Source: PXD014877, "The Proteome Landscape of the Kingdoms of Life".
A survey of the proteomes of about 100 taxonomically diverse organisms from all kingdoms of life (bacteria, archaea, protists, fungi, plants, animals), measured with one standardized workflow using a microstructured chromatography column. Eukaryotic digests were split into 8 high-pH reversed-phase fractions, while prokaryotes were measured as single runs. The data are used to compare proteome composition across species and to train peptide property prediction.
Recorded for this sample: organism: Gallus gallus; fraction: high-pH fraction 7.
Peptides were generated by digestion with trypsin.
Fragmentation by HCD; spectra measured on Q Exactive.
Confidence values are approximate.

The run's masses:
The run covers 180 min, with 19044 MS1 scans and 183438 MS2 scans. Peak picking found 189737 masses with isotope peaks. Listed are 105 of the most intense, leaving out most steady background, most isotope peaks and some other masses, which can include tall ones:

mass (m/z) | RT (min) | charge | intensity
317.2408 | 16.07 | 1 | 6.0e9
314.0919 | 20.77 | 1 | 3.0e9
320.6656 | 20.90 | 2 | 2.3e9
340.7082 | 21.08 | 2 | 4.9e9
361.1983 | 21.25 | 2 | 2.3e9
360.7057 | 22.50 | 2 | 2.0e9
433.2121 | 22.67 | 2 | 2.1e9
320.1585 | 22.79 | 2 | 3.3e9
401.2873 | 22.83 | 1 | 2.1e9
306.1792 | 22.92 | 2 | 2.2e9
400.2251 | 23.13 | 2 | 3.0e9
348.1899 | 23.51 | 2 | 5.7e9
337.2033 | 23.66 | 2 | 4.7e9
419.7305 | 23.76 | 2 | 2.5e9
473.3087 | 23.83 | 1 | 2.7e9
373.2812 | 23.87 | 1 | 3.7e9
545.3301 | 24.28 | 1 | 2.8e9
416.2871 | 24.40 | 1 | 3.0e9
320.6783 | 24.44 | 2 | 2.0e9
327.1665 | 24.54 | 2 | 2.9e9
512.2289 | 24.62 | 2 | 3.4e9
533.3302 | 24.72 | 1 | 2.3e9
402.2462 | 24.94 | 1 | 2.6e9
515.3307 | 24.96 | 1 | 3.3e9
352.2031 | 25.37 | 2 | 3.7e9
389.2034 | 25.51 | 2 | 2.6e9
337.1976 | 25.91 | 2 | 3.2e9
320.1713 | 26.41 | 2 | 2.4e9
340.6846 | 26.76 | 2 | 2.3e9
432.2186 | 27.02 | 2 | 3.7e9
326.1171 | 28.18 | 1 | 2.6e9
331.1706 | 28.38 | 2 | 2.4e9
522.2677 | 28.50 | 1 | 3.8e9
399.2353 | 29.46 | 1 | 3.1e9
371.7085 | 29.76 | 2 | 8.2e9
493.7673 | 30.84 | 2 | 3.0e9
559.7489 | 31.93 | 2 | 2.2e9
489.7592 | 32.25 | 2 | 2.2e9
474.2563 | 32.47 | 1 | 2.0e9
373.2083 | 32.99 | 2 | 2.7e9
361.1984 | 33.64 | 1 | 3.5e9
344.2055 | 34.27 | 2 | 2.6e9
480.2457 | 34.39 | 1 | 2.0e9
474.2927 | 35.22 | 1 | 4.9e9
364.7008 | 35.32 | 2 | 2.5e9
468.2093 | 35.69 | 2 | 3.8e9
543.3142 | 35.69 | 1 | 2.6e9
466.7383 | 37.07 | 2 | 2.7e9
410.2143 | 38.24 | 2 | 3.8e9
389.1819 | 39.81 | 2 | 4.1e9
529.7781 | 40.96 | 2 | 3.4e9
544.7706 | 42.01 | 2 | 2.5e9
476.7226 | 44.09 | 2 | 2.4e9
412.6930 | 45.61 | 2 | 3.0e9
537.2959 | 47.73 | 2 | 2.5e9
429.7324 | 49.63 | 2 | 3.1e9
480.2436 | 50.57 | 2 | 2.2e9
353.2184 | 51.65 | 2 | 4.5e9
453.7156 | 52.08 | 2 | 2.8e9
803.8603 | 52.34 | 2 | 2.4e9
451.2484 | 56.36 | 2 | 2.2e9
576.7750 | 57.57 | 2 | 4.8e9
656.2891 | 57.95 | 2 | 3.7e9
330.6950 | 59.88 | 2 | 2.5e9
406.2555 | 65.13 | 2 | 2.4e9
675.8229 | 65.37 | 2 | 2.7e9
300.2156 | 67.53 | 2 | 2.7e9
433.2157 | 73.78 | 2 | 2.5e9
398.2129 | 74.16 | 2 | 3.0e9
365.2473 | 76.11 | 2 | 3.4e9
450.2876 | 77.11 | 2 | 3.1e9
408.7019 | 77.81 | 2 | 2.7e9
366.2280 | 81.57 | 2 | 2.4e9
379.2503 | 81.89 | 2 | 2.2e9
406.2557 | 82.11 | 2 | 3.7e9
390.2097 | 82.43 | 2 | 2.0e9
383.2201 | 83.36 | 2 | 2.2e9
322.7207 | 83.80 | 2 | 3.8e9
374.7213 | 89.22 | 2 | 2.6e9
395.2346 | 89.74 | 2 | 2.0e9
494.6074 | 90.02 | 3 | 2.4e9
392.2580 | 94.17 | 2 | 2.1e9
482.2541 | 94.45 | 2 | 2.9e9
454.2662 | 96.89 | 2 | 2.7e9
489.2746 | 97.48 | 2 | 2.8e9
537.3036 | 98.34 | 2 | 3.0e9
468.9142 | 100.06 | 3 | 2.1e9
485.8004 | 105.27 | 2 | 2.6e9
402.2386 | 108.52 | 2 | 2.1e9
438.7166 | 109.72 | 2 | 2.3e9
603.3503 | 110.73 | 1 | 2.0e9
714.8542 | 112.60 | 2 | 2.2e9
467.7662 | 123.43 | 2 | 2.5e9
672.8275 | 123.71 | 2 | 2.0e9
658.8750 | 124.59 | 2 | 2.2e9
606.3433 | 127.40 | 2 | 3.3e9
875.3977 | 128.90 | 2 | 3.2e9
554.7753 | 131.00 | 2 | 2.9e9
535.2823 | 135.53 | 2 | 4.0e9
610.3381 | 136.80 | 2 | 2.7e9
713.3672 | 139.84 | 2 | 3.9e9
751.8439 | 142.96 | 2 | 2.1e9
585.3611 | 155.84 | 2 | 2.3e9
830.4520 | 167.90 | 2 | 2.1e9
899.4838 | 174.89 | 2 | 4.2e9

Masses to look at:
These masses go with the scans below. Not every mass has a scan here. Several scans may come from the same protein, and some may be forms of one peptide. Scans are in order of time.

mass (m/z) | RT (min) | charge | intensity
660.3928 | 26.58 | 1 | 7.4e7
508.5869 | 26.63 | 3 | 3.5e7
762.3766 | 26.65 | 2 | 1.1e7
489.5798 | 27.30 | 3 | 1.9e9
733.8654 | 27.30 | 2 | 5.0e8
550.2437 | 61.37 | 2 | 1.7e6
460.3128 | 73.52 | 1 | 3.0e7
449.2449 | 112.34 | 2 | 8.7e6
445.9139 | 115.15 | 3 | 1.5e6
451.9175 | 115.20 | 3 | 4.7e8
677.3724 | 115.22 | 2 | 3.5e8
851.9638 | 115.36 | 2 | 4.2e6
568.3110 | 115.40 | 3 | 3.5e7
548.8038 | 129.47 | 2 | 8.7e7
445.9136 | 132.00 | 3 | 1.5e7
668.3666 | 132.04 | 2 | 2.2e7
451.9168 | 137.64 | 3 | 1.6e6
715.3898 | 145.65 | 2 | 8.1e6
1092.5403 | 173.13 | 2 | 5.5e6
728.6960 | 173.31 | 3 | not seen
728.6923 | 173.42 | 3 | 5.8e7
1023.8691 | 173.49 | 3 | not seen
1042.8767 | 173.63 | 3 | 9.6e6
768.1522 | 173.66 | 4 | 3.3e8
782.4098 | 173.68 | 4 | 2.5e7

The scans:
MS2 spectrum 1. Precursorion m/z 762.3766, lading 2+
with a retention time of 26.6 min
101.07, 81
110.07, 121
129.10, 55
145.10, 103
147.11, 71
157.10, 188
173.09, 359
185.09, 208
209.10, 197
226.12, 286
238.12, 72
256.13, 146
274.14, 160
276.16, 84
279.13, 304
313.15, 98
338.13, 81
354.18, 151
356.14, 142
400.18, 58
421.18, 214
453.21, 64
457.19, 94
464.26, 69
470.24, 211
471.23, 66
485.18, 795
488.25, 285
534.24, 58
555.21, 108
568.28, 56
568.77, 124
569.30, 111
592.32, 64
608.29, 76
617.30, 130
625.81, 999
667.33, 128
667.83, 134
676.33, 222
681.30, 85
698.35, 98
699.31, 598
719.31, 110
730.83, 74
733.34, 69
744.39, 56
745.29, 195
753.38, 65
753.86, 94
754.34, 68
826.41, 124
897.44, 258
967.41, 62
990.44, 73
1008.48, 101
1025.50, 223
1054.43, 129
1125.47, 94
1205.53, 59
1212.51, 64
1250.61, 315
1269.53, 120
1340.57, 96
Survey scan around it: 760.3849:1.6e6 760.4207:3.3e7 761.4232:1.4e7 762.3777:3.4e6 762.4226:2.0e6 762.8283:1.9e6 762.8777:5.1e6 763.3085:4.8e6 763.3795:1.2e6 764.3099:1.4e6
Ranking:
1) TATPQQAQEVH(+57.02)EK, 75%
2) something unlisted, 25%
Assigned peaks: 147.11 (y1); 276.16 (y2); 470.24 (y3); 897.44 (y7); 1025.50 (y8); 1250.61 (y10); 625.81 (y10^2); 676.33 (y11^2); 173.09 (b2); 274.14 (b3); 698.35 (b7); 826.41 (b8); 129.10 (y1-H2O); 453.21 (y3-NH3); 1008.48 (y8-NH3); 568.28 (y9-H2O^2); 568.77 (y9-NH3^2); 617.30 (y10-NH3^2); 667.33 (y11-H2O^2); 256.13 (b3-H2O); 145.10 (a2); 753.86 (precursor-NH3^2); 226.12 (int(PQ)); 354.18 (int(PQQ)); 101.07 (Imm-Q); 110.07 (Imm-H); 667.83 (y11-H2O^2 M+1)

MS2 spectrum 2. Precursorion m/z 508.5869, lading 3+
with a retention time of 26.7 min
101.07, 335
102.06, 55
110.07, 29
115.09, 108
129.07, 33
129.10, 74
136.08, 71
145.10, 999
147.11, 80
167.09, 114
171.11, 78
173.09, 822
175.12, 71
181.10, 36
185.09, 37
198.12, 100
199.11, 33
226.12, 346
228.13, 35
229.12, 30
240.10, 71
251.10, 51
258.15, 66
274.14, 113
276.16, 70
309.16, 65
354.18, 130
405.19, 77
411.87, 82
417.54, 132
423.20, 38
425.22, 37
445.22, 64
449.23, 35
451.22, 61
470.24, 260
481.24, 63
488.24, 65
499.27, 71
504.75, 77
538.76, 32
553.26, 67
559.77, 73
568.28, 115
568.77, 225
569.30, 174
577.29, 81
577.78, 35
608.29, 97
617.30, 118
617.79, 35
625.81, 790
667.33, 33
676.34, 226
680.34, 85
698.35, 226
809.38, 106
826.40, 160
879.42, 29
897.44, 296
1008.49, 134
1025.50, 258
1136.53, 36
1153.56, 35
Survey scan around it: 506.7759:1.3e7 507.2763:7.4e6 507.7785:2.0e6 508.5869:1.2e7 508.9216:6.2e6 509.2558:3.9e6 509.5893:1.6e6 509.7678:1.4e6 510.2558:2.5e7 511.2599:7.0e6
Ranking:
1) TATPQQAQEVH(+57.02)EK, 75%
2) something unlisted, 25%
Assigned peaks: 147.11 (y1); 276.16 (y2); 470.24 (y3); 897.44 (y7); 449.23 (y7^2); 1025.50 (y8); 1153.56 (y9); 625.81 (y10^2); 417.54 (y10^3); 676.34 (y11^2); 451.22 (y11^3); 173.09 (b2); 274.14 (b3); 698.35 (b7); 826.40 (b8); 129.10 (y1-H2O); 258.15 (y2-H2O); 405.19 (y6-NH3^2); 504.75 (y8-NH3^2); 1136.53 (y9-NH3); 568.28 (y9-H2O^2); 568.77 (y9-NH3^2); 617.30 (y10-NH3^2); 667.33 (y11-H2O^2); 481.24 (b5-H2O); 680.34 (b7-H2O); 809.38 (b8-NH3); 145.10 (a2); 171.11 (int(TP-CO)); 181.10 (int(TP-H2O)); 198.12 (int(PQ-CO)); 199.11 (int(TP)); 226.12 (int(PQ)); 229.12 (int(EV)); 354.18 (int(PQQ)); 423.20 (int(EVH(+57.02))); 425.22 (int(PQQA)); 101.07 (Imm-Q); 102.06 (Imm-E); 110.07 (Imm-H)

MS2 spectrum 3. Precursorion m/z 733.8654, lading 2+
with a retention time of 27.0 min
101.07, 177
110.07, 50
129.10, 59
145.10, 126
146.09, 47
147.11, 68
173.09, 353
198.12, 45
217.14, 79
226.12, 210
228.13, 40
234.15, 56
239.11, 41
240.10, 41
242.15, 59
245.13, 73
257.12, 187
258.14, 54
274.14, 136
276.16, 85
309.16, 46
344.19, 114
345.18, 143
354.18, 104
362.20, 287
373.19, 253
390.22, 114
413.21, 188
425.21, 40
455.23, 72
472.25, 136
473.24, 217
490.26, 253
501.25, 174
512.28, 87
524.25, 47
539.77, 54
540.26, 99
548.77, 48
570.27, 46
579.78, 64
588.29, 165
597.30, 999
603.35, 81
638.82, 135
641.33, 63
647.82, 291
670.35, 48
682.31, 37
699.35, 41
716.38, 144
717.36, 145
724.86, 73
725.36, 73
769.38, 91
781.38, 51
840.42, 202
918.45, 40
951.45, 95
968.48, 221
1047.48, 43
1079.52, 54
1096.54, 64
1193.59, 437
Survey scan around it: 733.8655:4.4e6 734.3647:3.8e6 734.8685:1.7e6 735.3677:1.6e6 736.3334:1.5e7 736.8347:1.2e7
Ranking:
1) TATPQQAQEVHEK, 99%
Assigned peaks: 147.11 (y1); 276.16 (y2); 413.21 (y3); 512.28 (y4); 641.33 (y5); 769.38 (y6); 840.42 (y7); 968.48 (y8); 1096.54 (y9); 548.77 (y9^2); 1193.59 (y10); 597.30 (y10^2); 647.82 (y11^2); 173.09 (b2); 274.14 (b3); 129.10 (y1-H2O); 258.14 (y2-H2O); 951.45 (y8-NH3); 1079.52 (y9-NH3); 539.77 (y9-H2O^2); 540.26 (y9-NH3^2); 638.82 (y11-H2O^2); 145.10 (a2); 724.86 (precursor-H2O^2); 725.36 (precursor-NH3^2); 198.12 (int(PQ-CO)); 226.12 (int(PQ)); 257.12 (int(QQ)); 354.18 (int(PQQ)); 425.21 (int(PQQA)); 455.23 (int(TPQQ)); 682.31 (int(PQQAQE)); 101.07 (Imm-Q); 110.07 (Imm-H)

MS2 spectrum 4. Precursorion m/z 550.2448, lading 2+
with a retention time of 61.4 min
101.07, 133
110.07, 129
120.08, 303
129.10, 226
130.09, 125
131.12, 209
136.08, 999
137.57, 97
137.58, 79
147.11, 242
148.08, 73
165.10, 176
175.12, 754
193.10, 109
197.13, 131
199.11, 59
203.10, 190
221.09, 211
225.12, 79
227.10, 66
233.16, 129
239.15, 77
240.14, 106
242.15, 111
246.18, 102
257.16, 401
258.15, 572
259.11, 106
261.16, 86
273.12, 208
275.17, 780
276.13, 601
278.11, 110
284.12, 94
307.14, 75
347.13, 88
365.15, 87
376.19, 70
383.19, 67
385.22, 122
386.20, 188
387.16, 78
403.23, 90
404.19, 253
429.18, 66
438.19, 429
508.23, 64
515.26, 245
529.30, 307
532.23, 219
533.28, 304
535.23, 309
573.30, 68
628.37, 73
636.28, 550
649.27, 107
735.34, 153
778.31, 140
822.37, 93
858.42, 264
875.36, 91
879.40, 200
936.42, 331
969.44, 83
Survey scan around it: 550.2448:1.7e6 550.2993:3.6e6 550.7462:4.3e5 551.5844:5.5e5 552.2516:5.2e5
Ranking:
1) YGGSVTGGNC(+57.02)K, 99%
Assigned peaks: 147.11 (y1); 307.14 (y2); 535.23 (y5); 636.28 (y6); 735.34 (y7); 879.40 (y9); 936.42 (y10); 221.09 (b2); 278.11 (b3); 365.15 (b4); 129.10 (y1-H2O); 130.09 (y1-NH3); 347.13 (b4-H2O); 193.10 (a2); 240.14 (int(VTG-H2O)); 258.15 (int(VTG)); 136.08 (Imm-Y)

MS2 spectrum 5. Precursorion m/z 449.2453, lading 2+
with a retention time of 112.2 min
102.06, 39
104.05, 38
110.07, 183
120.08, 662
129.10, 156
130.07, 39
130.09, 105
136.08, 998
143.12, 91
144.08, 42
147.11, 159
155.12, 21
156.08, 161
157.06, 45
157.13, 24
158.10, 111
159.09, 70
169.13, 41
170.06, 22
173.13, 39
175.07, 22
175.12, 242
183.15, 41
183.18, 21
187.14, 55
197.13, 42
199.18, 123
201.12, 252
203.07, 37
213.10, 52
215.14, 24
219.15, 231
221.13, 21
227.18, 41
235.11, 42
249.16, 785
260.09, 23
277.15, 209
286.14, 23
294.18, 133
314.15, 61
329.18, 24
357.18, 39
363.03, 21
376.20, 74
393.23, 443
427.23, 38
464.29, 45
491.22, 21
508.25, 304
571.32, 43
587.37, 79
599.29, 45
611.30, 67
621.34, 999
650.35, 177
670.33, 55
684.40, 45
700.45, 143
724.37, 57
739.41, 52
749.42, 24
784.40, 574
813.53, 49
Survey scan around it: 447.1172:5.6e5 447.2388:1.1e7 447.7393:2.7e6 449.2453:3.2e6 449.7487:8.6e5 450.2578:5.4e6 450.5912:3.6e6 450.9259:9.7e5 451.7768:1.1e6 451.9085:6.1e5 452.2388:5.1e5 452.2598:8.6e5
Ranking:
1) IYLDFAR, 98%
Assigned peaks: 175.12 (y1); 393.23 (y3); 508.25 (y4); 621.34 (y5); 784.40 (y6); 277.15 (b2); 376.20 (y3-NH3); 249.16 (a2); 120.08 (Imm-F); 136.08 (Imm-Y)

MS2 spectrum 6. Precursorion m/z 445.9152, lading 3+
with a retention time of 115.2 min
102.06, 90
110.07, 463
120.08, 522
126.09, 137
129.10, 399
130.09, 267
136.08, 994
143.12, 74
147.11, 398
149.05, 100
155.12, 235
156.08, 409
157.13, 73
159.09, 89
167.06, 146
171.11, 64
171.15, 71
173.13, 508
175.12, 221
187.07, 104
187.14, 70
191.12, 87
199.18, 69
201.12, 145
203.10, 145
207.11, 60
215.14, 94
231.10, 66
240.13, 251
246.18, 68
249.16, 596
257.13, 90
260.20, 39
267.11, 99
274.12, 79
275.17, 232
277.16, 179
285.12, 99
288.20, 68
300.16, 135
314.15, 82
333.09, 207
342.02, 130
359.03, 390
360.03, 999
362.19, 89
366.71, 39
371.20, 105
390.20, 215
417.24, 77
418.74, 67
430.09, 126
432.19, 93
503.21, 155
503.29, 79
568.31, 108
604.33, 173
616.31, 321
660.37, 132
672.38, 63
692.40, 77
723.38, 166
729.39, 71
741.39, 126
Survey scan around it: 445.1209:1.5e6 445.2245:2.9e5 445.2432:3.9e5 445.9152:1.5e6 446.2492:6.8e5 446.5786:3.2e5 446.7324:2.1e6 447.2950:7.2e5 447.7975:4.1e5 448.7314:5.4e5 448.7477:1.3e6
Ranking:
1) SLGELIHTLN(-17.03)GAK, 35%
2) something unlisted, 65%
Assigned peaks: 147.11 (y1); 275.17 (y3); 723.38 (y7); 362.19 (y7^2); 418.74 (y8^2); 568.31 (y11^2); 201.12 (b2); 129.10 (y1-H2O); 130.09 (y1-NH3); 240.13 (b3-H2O); 366.71 (b7-H2O^2); 173.13 (a2); 300.16 (int(LGE)); 102.06 (Imm-E); 110.07 (Imm-H)

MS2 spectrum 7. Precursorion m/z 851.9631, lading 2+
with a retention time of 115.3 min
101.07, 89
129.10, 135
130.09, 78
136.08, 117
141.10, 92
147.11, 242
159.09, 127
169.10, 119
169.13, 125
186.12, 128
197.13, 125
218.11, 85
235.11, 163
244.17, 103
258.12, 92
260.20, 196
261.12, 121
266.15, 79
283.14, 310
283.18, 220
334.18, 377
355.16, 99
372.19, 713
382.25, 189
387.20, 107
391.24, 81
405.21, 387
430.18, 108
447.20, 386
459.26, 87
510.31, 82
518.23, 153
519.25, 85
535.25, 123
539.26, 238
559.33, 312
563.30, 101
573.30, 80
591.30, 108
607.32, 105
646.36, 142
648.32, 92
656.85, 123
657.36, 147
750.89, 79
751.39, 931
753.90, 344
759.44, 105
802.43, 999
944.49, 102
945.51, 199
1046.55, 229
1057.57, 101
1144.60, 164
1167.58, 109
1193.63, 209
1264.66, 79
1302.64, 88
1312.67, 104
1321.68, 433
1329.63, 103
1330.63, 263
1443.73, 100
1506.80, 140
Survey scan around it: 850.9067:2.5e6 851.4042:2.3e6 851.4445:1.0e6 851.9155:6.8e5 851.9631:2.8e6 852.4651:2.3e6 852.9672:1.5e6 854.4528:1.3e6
Ranking:
1) VPK(+57.02)GAFTGEISPAMIK, 90%
Assigned peaks: 147.11 (y1); 260.20 (y2); 391.24 (y3); 559.33 (y5); 646.36 (y6); 759.44 (y7); 945.51 (y9); 1046.55 (y10); 1193.63 (y11); 1264.66 (y12); 1321.68 (y13); 1506.80 (y14); 753.90 (y14^2); 802.43 (y15^2); 197.13 (b2); 382.25 (b3); 510.31 (b5); 944.49 (b9); 1057.57 (b10); 1144.60 (b11); 1312.67 (b13); 656.85 (b13^2); 1443.73 (b14); 129.10 (y1-H2O); 130.09 (y1-NH3); 169.13 (a2); 141.10 (int(PA-CO)); 169.10 (int(PA)); 283.18 (int(PK(+57.02)))

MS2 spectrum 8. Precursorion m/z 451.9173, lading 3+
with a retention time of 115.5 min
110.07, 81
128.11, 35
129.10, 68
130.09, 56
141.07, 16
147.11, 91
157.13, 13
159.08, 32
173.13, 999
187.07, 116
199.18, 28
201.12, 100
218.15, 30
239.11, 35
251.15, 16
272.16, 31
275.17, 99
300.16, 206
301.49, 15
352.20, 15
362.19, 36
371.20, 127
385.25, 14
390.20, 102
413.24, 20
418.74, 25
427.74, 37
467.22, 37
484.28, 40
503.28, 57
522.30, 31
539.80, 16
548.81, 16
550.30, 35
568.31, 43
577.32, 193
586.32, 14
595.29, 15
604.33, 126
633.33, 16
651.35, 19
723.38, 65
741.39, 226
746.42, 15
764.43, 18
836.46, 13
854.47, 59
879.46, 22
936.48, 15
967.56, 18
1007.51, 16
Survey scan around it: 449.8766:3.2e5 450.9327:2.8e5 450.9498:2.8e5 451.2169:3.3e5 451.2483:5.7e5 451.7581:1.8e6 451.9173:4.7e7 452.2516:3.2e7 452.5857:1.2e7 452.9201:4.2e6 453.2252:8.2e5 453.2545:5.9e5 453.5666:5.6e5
Ranking:
1) SLGELIHTLN(+0.98)GAK, 99%
Assigned peaks: 147.11 (y1); 218.15 (y2); 275.17 (y3); 390.20 (y4); 503.28 (y5); 604.33 (y6); 741.39 (y7); 371.20 (y7^2); 854.47 (y8); 427.74 (y8^2); 967.56 (y9); 484.28 (y9^2); 548.81 (y10^2); 577.32 (y11^2); 201.12 (b2); 129.10 (y1-H2O); 130.09 (y1-NH3); 586.32 (y6-H2O); 723.38 (y7-H2O); 362.19 (y7-H2O^2); 836.46 (y8-H2O); 418.74 (y8-H2O^2); 539.80 (y10-H2O^2); 568.31 (y11-H2O^2); 173.13 (a2); 159.08 (int(GE-CO)); 187.07 (int(GE)); 239.11 (int(HT)); 251.15 (int(IH)); 300.16 (int(LGE)); 352.20 (int(IHT)); 413.24 (int(LGEL)); 467.22 (int(HTLN(+0.98))); 110.07 (Imm-H)

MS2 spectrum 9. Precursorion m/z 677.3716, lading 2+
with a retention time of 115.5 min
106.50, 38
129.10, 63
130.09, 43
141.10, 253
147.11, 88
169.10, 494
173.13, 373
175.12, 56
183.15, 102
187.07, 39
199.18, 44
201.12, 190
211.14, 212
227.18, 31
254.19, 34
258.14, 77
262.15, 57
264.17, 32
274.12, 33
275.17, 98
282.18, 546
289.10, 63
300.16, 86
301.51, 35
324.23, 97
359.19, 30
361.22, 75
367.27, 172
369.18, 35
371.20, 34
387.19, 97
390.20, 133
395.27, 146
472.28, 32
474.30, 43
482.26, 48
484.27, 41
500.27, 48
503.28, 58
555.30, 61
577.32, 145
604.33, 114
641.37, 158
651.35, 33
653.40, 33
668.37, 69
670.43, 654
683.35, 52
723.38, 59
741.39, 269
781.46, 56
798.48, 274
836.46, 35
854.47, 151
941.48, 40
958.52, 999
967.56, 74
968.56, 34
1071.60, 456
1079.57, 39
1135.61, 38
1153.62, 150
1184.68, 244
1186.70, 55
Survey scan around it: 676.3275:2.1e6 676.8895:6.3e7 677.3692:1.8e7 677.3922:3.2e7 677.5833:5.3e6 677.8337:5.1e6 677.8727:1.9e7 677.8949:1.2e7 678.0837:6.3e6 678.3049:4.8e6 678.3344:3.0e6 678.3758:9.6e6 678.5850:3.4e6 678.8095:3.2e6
Same neutral mass as scan 8, at another charge and at about the same time. Recurring here: scan 8's y4, y5, y6, y7, y7^2, y8, y9 and y11^2.
Ranking:
1) SLGELIHTLN(+0.98)GAK, 99%
Assigned peaks: 147.11 (y1); 275.17 (y3); 390.20 (y4); 503.28 (y5); 604.33 (y6); 741.39 (y7); 371.20 (y7^2); 854.47 (y8); 967.56 (y9); 1153.62 (y11); 577.32 (y11^2); 201.12 (b2); 258.14 (b3); 387.19 (b4); 500.27 (b5); 1079.57 (b10); 129.10 (y1-H2O); 130.09 (y1-NH3); 723.38 (y7-H2O); 836.46 (y8-H2O); 1135.61 (y11-H2O); 369.18 (b4-H2O); 482.26 (b5-H2O); 173.13 (a2); 359.19 (a4); 472.28 (a5); 668.37 (precursor-H2O^2); 300.16 (int(LGE))

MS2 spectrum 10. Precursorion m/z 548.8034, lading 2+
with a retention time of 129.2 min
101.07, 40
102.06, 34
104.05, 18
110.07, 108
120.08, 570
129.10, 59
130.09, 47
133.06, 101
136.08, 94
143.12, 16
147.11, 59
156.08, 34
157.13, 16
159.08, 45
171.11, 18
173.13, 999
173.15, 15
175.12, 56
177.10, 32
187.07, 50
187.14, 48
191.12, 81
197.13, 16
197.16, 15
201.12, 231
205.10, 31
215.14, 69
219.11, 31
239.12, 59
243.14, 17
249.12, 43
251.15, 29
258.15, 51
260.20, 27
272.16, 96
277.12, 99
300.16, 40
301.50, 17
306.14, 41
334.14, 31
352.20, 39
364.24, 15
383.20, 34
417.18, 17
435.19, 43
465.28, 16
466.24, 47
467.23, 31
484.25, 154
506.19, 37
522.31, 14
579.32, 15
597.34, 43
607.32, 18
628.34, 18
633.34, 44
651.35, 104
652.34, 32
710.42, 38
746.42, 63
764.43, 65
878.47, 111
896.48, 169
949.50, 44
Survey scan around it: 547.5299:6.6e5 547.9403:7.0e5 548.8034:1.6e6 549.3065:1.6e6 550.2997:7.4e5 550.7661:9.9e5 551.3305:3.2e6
Compared with scan 9, this peptide measures about 257.14 Da lighter. Recurring here: that scan's b2 and b3. Moved by the same mass: that scan's y4 to 133.06 (y1 here), y7 to 484.25 (y4 here), y8 to 597.34 (y5 here), y9 to 710.42 (y6 here), y11 to 896.48 (y8 here).
Ranking:
1) SLGELIHTLN, 99%
Assigned peaks: 133.06 (y1); 484.25 (y4); 597.34 (y5); 710.42 (y6); 896.48 (y8); 201.12 (b2); 258.15 (b3); 466.24 (y4-H2O); 467.23 (y4-NH3); 579.32 (y5-H2O); 173.13 (a2); 143.12 (int(LG-CO)); 159.08 (int(GE-CO)); 171.11 (int(LG)); 187.07 (int(GE)); 187.14 (int(TL-CO)); 197.13 (int(TL-H2O)); 215.14 (int(TL)); 239.12 (int(HT)); 243.14 (int(EL)); 251.15 (int(IH)); 300.16 (int(LGE)); 352.20 (int(IHT)); 364.24 (int(LIH)); 465.28 (int(LIHT)); 102.06 (Imm-E); 110.07 (Imm-H)

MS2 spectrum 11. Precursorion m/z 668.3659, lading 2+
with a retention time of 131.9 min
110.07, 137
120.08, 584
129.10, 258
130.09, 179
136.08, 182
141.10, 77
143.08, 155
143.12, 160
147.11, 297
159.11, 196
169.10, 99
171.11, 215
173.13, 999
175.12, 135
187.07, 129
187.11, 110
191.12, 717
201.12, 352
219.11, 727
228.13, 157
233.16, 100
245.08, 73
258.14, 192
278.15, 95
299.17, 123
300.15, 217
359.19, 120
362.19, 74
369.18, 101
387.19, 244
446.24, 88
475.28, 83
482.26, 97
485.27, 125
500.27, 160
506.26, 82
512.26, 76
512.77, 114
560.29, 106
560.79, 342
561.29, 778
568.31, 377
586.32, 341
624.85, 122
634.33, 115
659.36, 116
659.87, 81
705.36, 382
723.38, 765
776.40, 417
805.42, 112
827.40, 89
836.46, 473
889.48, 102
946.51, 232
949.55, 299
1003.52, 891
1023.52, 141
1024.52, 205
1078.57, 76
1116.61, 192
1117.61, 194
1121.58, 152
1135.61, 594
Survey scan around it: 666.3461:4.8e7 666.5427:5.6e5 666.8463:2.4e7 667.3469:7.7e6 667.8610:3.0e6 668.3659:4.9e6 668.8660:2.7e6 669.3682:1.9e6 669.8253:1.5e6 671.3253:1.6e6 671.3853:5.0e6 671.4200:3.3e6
Against scan 9, the neutral mass is about 18.01 Da lighter. Shared peaks include scan 9's b2, b3, b4, b5 and y1. Moved by the same mass, divided by the ion's charge: scan 9's y5 to 485.27, y6 to 586.32, y7 to 723.38, y7^2 to 362.19, y8 to 836.46.
Ranking:
1) SLGELIHTLN(-17.03)GAK, 70%
2) something unlisted, 30%
Assigned peaks: 147.11 (y1); 485.27 (y5); 586.32 (y6); 723.38 (y7); 362.19 (y7^2); 836.46 (y8); 949.55 (y9); 475.28 (y9^2); 1135.61 (y11); 568.31 (y11^2); 624.85 (y12^2); 201.12 (b2); 258.14 (b3); 387.19 (b4); 500.27 (b5); 129.10 (y1-H2O); 130.09 (y1-NH3); 705.36 (y7-H2O); 1117.61 (y11-H2O); 369.18 (b4-H2O); 482.26 (b5-H2O); 173.13 (a2); 359.19 (a4); 659.36 (precursor-H2O^2); 143.12 (int(LG-CO)); 171.11 (int(LG)); 187.07 (int(GE)); 300.15 (int(LGE)); 110.07 (Imm-H)

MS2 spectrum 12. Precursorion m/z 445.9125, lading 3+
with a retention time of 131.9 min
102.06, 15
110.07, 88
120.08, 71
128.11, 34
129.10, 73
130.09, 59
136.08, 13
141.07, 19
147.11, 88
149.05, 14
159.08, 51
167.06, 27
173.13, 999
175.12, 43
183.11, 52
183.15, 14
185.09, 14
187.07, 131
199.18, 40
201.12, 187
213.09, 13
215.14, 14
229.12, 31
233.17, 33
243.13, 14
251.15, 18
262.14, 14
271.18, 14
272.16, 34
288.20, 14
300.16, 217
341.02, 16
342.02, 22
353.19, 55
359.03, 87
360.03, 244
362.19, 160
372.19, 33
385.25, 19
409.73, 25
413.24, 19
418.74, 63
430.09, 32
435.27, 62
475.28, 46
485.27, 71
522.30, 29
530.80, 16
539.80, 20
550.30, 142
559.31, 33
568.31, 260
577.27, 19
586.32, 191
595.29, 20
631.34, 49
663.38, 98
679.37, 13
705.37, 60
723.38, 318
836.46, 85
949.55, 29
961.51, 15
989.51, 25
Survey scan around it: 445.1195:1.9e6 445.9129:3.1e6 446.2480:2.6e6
Against scan 9, this peptide measures about 18.01 Da lighter. Shared peaks include that scan's b2 and y1. Shifted by that mass, divided by the ion's charge: scan 9's y4 to 372.19, y5 to 485.27, y6 to 586.32, y7 to 723.38, y7^2 to 362.19.
Ranking:
1) SLGELIHTLN(-17.03)GAK, 70%
2) something unlisted, 30%
Assigned peaks: 147.11 (y1); 372.19 (y4); 485.27 (y5); 586.32 (y6); 723.38 (y7); 362.19 (y7^2); 836.46 (y8); 418.74 (y8^2); 949.55 (y9); 475.28 (y9^2); 539.80 (y10^2); 568.31 (y11^2); 201.12 (b2); 129.10 (y1-H2O); 130.09 (y1-NH3); 705.37 (y7-H2O); 353.19 (y7-H2O^2); 409.73 (y8-H2O^2); 530.80 (y10-H2O^2); 183.11 (b2-H2O); 173.13 (a2); 159.08 (int(GE-CO)); 187.07 (int(GE)); 215.14 (int(TL)); 243.13 (int(EL)); 251.15 (int(IH)); 300.16 (int(LGE)); 413.24 (int(LGEL)); 102.06 (Imm-E); 110.07 (Imm-H)

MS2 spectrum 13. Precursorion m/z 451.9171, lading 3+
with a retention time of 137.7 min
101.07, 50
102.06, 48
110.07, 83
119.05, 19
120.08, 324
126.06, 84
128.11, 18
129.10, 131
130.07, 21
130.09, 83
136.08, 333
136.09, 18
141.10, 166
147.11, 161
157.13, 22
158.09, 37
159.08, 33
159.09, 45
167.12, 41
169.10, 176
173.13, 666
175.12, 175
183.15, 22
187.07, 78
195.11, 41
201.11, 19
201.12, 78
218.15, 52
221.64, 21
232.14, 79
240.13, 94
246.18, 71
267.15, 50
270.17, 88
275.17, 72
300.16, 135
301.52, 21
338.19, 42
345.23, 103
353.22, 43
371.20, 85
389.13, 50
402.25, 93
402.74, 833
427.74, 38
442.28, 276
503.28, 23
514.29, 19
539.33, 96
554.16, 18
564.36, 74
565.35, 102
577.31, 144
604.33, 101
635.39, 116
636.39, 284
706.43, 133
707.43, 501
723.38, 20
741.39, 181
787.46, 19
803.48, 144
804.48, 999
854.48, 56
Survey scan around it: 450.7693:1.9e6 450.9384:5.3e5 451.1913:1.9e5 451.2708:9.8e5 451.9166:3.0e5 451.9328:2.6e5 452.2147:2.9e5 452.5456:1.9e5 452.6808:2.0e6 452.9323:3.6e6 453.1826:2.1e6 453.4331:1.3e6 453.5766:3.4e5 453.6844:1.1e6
Same precursor as scan 8, but 22 min later. Shared peaks include scan 8's y3, y5, y6, y7, y7^2, y8, y8^2 and y11^2.
Ranking:
1) SLGELIHTLN(+0.98)GAK, 95%
Assigned peaks: 147.11 (y1); 218.15 (y2); 275.17 (y3); 503.28 (y5); 604.33 (y6); 741.39 (y7); 371.20 (y7^2); 854.48 (y8); 427.74 (y8^2); 577.31 (y11^2); 201.12 (b2); 129.10 (y1-H2O); 130.09 (y1-NH3); 723.38 (y7-H2O); 240.13 (b3-H2O); 173.13 (a2); 300.16 (int(LGE)); 102.06 (Imm-E); 110.07 (Imm-H)

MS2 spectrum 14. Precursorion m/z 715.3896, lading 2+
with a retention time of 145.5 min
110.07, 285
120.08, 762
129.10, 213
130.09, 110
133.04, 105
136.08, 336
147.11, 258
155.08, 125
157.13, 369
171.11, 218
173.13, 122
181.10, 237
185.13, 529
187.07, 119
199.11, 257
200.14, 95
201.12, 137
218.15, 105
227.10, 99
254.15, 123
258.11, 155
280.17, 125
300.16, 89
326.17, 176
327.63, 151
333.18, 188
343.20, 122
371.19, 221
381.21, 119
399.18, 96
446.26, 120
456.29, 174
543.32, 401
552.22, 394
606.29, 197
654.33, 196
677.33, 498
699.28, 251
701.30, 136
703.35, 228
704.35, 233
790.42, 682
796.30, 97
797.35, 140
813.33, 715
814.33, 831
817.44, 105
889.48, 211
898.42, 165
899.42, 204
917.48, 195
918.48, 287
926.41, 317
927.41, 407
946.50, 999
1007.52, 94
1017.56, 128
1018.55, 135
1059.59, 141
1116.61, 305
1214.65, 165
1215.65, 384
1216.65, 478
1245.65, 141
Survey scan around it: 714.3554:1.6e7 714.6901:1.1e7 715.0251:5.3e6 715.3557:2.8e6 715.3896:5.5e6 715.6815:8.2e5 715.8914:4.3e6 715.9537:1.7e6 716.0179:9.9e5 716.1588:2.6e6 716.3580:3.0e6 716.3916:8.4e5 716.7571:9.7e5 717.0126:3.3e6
Ranking:
1) LAEGLGVIAC(+57.02)IGEK, 99%
Assigned peaks: 147.11 (y1); 333.18 (y3); 446.26 (y4); 606.29 (y5); 677.33 (y6); 790.42 (y7); 889.48 (y8); 946.50 (y9); 1059.59 (y10); 1116.61 (y11); 1245.65 (y12); 185.13 (b2); 371.19 (b4); 129.10 (y1-H2O); 130.09 (y1-NH3); 157.13 (a2); 343.20 (a4); 258.11 (int(AEG)); 300.16 (int(EGL)); 133.04 (Imm-C(cam))

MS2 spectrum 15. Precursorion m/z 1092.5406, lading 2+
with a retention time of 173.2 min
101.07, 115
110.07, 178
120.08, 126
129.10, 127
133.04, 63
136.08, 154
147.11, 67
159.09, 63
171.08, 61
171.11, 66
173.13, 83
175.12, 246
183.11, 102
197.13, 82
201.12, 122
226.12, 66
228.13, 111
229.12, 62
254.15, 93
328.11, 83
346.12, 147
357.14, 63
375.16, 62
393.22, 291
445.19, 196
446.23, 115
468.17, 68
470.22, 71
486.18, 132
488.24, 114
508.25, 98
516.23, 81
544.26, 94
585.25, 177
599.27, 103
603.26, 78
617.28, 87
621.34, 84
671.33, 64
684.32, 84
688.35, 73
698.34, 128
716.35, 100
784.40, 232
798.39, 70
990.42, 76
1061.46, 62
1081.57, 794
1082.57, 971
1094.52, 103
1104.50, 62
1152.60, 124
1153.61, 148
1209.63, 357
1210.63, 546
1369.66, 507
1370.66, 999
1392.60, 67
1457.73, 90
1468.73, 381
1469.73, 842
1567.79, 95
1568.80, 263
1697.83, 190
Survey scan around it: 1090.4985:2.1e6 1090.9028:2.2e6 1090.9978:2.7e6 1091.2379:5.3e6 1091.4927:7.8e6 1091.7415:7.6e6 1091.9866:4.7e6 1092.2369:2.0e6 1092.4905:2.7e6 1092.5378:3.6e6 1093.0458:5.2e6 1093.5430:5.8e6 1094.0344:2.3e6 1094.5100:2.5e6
Against scan 5, the neutral mass is about 1286.59 Da heavier. Recurring here: scan 5's y1, y3, y4, y5 and y6.
Ranking:
1) LSADTEVVC(+57.02)GAPSIYLDFAR, 99%
Assigned peaks: 175.12 (y1); 393.22 (y3); 508.25 (y4); 621.34 (y5); 784.40 (y6); 1081.57 (y9); 1152.60 (y10); 1209.63 (y11); 1369.66 (y12); 1468.73 (y13); 1567.79 (y14); 201.12 (b2); 488.24 (b5); 617.28 (b6); 716.35 (b7); 183.11 (b2-H2O); 254.15 (b3-H2O); 470.22 (b5-H2O); 599.27 (b6-H2O); 698.34 (b7-H2O); 173.13 (a2); 688.35 (a7); 226.12 (int(GAP)); 328.11 (int(DTE-H2O)); 346.12 (int(DTE)); 445.19 (int(DTEV)); 120.08 (Imm-F); 133.04 (Imm-C(cam)); 136.08 (Imm-Y); 1082.57 (y9 M+1); 1153.61 (y10 M+1)

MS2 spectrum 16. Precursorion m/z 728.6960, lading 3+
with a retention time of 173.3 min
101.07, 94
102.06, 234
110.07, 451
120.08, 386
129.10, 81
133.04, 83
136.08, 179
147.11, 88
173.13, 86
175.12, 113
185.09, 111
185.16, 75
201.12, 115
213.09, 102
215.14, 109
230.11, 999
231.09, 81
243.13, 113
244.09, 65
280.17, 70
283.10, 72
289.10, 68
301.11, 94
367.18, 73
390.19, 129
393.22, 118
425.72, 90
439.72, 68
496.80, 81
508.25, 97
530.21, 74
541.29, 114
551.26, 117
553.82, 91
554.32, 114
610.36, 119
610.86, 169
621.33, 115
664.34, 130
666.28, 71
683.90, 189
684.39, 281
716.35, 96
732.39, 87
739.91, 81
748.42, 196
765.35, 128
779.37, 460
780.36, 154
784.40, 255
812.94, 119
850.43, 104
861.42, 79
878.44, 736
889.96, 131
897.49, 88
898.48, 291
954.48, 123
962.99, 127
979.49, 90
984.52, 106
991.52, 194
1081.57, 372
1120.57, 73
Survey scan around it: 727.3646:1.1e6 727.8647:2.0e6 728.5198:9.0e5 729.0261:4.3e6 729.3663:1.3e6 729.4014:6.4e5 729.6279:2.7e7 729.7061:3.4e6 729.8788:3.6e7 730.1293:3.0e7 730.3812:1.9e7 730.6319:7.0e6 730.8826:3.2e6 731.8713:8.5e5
The same neutral mass as scan 15, in a different charge state and at about the same time. Recurring here: scan 15's b2, b7, y1, y3, y4, y5, y6 and y9.
Ranking:
1) LSADTEVVC(+57.02)GAPSIYLDFAR, 99%
Assigned peaks: 175.12 (y1); 393.22 (y3); 508.25 (y4); 621.33 (y5); 784.40 (y6); 897.49 (y7); 984.52 (y8); 1081.57 (y9); 541.29 (y9^2); 201.12 (b2); 716.35 (b7); 173.13 (a2); 289.10 (int(C(+57.02)GA)); 102.06 (Imm-E); 120.08 (Imm-F); 133.04 (Imm-C(cam)); 136.08 (Imm-Y)

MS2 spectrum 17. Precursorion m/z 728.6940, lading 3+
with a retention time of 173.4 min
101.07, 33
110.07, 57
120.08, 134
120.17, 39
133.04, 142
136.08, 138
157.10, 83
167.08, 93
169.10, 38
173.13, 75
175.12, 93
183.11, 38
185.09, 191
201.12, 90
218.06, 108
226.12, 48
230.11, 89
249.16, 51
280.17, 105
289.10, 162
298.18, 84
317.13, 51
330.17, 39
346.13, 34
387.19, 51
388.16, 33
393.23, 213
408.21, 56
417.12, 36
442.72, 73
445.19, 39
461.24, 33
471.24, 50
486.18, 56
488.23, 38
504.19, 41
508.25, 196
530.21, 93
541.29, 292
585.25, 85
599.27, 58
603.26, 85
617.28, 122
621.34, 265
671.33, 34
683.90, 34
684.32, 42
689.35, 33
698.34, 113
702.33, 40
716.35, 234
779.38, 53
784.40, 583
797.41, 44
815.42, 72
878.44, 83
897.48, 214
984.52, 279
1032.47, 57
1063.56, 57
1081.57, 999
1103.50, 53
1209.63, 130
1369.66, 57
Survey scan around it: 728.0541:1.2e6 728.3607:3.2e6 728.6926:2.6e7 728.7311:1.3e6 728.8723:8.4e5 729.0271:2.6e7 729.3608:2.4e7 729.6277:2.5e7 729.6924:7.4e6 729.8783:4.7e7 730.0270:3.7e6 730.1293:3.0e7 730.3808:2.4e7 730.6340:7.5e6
Same precursor as scan 16 and at about the same time. The peaks in common include that scan's y3, y4, y5, y6, y7, y8, y9 and y9^2.
Ranking:
1) LSADTEVVC(+57.02)GAPSIYLDFAR, 99%
Assigned peaks: 175.12 (y1); 393.23 (y3); 508.25 (y4); 621.34 (y5); 784.40 (y6); 897.48 (y7); 984.52 (y8); 1081.57 (y9); 541.29 (y9^2); 1209.63 (y11); 1369.66 (y12); 201.12 (b2); 387.19 (b4); 488.23 (b5); 617.28 (b6); 716.35 (b7); 815.42 (b8); 1032.47 (b10); 1103.50 (b11); 1063.56 (y9-H2O); 183.11 (b2-H2O); 599.27 (b6-H2O); 698.34 (b7-H2O); 797.41 (b8-H2O); 173.13 (a2); 157.10 (int(PS-CO)); 167.08 (int(PS-H2O)); 169.10 (int(AP)); 185.09 (int(PS)); 218.06 (int(C(+57.02)G)); 226.12 (int(GAP)); 280.17 (int(PSI-H2O)); 289.10 (int(C(+57.02)GA)); 298.18 (int(PSI)); 317.13 (int(VC(+57.02)G)); 330.17 (int(TEV)); 388.16 (int(VC(+57.02)GA)); 445.19 (int(DTEV)); 461.24 (int(PSIY)); 689.35 (int(PSIYLD)); 120.08 (Imm-F); 133.04 (Imm-C(cam)); 136.08 (Imm-Y)

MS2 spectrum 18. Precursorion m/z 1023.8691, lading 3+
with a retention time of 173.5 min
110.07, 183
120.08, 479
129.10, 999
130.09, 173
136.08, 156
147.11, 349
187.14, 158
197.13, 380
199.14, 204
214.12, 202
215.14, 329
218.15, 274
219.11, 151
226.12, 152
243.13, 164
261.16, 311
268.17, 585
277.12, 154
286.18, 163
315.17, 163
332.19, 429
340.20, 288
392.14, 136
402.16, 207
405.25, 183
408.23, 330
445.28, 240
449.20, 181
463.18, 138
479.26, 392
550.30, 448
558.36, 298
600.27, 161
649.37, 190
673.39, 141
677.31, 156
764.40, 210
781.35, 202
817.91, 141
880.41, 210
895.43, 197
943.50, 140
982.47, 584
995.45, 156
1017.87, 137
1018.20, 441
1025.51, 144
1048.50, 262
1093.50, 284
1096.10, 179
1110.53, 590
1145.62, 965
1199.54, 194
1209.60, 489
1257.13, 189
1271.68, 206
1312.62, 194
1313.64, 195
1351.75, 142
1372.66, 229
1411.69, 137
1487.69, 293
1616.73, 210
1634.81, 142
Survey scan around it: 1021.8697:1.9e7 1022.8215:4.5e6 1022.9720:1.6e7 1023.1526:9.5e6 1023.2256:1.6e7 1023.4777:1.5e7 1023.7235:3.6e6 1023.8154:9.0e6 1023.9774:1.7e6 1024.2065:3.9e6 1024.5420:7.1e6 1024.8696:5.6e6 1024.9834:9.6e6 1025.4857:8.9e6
Ranking:
1) ELASQHDVDGFLVGGASLKPEFVDIINAK, 98%
Assigned peaks: 147.11 (y1); 218.15 (y2); 332.19 (y3); 445.28 (y4); 558.36 (y5); 673.39 (y6); 1145.62 (y10); 243.13 (b2); 781.35 (b7); 880.41 (b8); 995.45 (b9); 1199.54 (b11); 600.27 (b11^2); 1312.62 (b12); 1411.69 (b13); 129.10 (y1-H2O); 130.09 (y1-NH3); 315.17 (y3-NH3); 215.14 (a2); 286.18 (a3); 1017.87 (precursor-H2O^3); 1018.20 (precursor-NH3^3); 214.12 (int(VGG)); 110.07 (Imm-H); 120.08 (Imm-F); 1313.64 (b12 M+1)

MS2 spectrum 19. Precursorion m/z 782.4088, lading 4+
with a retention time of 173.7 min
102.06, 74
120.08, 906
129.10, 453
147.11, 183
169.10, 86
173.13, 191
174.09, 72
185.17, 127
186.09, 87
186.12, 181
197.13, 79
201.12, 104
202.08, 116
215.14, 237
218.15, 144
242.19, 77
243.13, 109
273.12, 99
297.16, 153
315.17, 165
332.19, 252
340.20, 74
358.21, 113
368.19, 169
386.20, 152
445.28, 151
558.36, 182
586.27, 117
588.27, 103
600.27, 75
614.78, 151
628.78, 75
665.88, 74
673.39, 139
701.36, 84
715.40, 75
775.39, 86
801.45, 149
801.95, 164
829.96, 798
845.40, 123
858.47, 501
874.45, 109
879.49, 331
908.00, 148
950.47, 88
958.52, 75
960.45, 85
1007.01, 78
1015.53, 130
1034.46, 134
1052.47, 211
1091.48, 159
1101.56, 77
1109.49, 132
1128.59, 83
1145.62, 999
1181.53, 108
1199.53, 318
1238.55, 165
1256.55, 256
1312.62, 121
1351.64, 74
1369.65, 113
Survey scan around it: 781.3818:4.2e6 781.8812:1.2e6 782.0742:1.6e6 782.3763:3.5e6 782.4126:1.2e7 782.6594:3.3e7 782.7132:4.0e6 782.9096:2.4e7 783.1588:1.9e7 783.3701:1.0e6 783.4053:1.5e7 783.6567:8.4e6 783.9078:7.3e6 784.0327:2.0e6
Ranking:
1) ELASQHDVDGFLVGGASLK(+57.02)PEFVDIINAK, 45%
2) ELASQH(+57.02)DVDGFLVGGASLKPEFVDIINAK, 20%
3) something unlisted, 35%
Assigned peaks for the first candidate: 147.11 (y1); 218.15 (y2); 332.19 (y3); 445.28 (y4); 558.36 (y5); 673.39 (y6); 1145.62 (y10); 665.88 (y11^2); 801.45 (y14^2); 829.96 (y15^2); 858.47 (y16^2); 908.00 (y17^2); 243.13 (b2); 1052.47 (b10); 1199.53 (b11); 600.27 (b11^2); 1312.62 (b12); 129.10 (y1-H2O); 201.12 (y2-NH3); 315.17 (y3-NH3); 1128.59 (y10-NH3); 1034.46 (b10-H2O); 1181.53 (b11-H2O); 102.06 (a1); 215.14 (a2); 186.09 (int(NA)); 273.12 (int(GGAS)); 588.27 (int(PEFVD)); 701.36 (int(PEFVDI)); 120.08 (Imm-F); 801.95 (y14^2 M+1)

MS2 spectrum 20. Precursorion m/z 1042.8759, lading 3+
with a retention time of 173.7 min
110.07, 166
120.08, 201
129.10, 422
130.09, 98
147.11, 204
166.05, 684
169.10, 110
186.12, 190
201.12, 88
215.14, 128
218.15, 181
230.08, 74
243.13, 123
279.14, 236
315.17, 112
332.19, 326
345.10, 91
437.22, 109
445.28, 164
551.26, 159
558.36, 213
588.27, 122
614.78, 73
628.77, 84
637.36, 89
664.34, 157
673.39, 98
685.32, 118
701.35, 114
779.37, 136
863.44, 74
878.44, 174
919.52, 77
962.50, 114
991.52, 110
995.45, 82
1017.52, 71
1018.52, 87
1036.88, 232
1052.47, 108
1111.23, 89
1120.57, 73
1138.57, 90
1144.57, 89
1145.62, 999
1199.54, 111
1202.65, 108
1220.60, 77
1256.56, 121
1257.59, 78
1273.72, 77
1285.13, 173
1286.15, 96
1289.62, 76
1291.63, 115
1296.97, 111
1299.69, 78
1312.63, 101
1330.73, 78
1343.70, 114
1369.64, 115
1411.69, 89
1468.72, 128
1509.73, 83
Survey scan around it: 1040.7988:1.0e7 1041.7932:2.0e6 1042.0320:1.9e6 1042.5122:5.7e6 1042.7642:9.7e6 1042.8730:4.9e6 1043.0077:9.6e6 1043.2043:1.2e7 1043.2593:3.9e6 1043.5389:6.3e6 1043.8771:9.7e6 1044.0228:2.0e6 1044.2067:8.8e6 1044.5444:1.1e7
Ranking: no reliable match

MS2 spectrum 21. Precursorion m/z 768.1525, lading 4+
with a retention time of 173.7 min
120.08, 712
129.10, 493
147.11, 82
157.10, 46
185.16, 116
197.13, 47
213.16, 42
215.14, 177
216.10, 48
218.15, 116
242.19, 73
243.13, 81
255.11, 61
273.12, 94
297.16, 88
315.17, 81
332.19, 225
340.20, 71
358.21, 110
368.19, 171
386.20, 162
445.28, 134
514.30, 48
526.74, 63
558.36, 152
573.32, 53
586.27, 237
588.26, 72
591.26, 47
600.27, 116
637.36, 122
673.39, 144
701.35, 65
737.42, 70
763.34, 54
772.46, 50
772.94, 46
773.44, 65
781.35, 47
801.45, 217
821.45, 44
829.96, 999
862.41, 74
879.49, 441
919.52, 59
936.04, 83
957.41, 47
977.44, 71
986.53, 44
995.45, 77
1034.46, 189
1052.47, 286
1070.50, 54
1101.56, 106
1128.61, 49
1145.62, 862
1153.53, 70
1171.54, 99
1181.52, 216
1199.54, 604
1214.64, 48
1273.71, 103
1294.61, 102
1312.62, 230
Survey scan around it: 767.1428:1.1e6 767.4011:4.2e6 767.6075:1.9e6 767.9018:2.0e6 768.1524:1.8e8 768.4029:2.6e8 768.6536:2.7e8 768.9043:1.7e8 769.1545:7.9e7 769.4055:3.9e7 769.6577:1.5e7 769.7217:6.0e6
Same neutral mass as scan 18, in a different charge state and at about the same time. The peaks in common include scan 18's b12, y1, y2, y3, y4, y5, y6 and y10.
Ranking:
1) ELASQHDVDGFLVGGASLKPEFVDIINAK, 99%
Assigned peaks: 147.11 (y1); 218.15 (y2); 332.19 (y3); 445.28 (y4); 558.36 (y5); 673.39 (y6); 772.46 (y7); 919.52 (y8); 1145.62 (y10); 573.32 (y10^2); 1273.71 (y11); 637.36 (y11^2); 737.42 (y13^2); 772.94 (y14^2); 801.45 (y15^2); 829.96 (y16^2); 879.49 (y17^2); 936.04 (y18^2); 243.13 (b2); 781.35 (b7); 995.45 (b9); 1052.47 (b10); 526.74 (b10^2); 1199.54 (b11); 600.27 (b11^2); 1312.62 (b12); 129.10 (y1-H2O); 315.17 (y3-NH3); 821.45 (y16-NH3^2); 763.34 (b7-H2O); 862.41 (b8-H2O); 977.44 (b9-H2O); 1034.46 (b10-H2O); 1181.52 (b11-H2O); 591.26 (b11-H2O^2); 1294.61 (b12-H2O); 215.14 (a2); 1171.54 (a11); 157.10 (int(VG)); 185.16 (int(LV-CO)); 213.16 (int(LV)); 216.10 (int(SQ)); 242.19 (int(LK)); 273.12 (int(GGAS)); 588.26 (int(PEFVD)); 701.35 (int(PEFVDI)); 120.08 (Imm-F); 773.44 (y14^2 M+1)

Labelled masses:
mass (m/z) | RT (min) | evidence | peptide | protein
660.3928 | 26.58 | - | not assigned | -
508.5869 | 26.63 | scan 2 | TATPQQAQEVH(+57.02)EK (uncertain) | TPI1, if the peptide is right
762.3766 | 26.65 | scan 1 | TATPQQAQEVH(+57.02)EK (uncertain) | TPI1, if the peptide is right
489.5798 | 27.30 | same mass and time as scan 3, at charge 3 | TATPQQAQEVHEK | TPI1
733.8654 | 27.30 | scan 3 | TATPQQAQEVHEK | TPI1
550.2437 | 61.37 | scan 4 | YGGSVTGGNC(+57.02)K | TPI1 (or a close relative)
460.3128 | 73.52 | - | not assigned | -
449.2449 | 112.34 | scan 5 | IYLDFAR | TPI1
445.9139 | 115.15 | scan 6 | SLGELIHTLN(-17.03)GAK (only a guess) | TPI1, if the peptide is right
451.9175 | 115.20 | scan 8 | SLGELIHTLN(+0.98)GAK | TPI1
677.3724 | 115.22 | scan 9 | SLGELIHTLN(+0.98)GAK | TPI1
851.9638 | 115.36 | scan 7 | VPK(+57.02)GAFTGEISPAMIK | TPI1 (or a close relative)
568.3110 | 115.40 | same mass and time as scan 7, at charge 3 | VPK(+57.02)GAFTGEISPAMIK | TPI1 (or a close relative)
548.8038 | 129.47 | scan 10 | SLGELIHTLN | TPI1
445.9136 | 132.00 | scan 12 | SLGELIHTLN(-17.03)GAK (uncertain) | TPI1, if the peptide is right
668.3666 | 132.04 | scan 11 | SLGELIHTLN(-17.03)GAK (uncertain) | TPI1, if the peptide is right
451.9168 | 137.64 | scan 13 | SLGELIHTLN(+0.98)GAK | TPI1
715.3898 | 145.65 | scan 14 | LAEGLGVIAC(+57.02)IGEK | TPI1
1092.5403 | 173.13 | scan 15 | LSADTEVVC(+57.02)GAPSIYLDFAR | TPI1
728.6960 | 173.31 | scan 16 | LSADTEVVC(+57.02)GAPSIYLDFAR | TPI1
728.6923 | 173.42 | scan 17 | LSADTEVVC(+57.02)GAPSIYLDFAR | TPI1
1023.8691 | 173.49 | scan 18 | ELASQHDVDGFLVGGASLKPEFVDIINAK | TPI1
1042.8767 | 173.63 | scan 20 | not assigned | -
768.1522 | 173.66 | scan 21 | ELASQHDVDGFLVGGASLKPEFVDIINAK | TPI1
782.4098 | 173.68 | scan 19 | ELASQHDVDGFLVGGASLK(+57.02)PEFVDIINAK (only a guess) | TPI1, if the peptide is right

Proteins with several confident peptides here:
- Scans 3, 4, 5, 7, 8, 9, 10, 13, 14, 15, 16, 17, 18 and 21: 9 peptides of Triosephosphate isomerase (TPI1, P00940). These scans cover residues 20-52, 69-84, 117-130, 175-187 and 208-247 of its 248 residues. 2 of the peptides could also come from a close relative. Scans 1, 2, 6, 11, 12 and 19 may belong here too.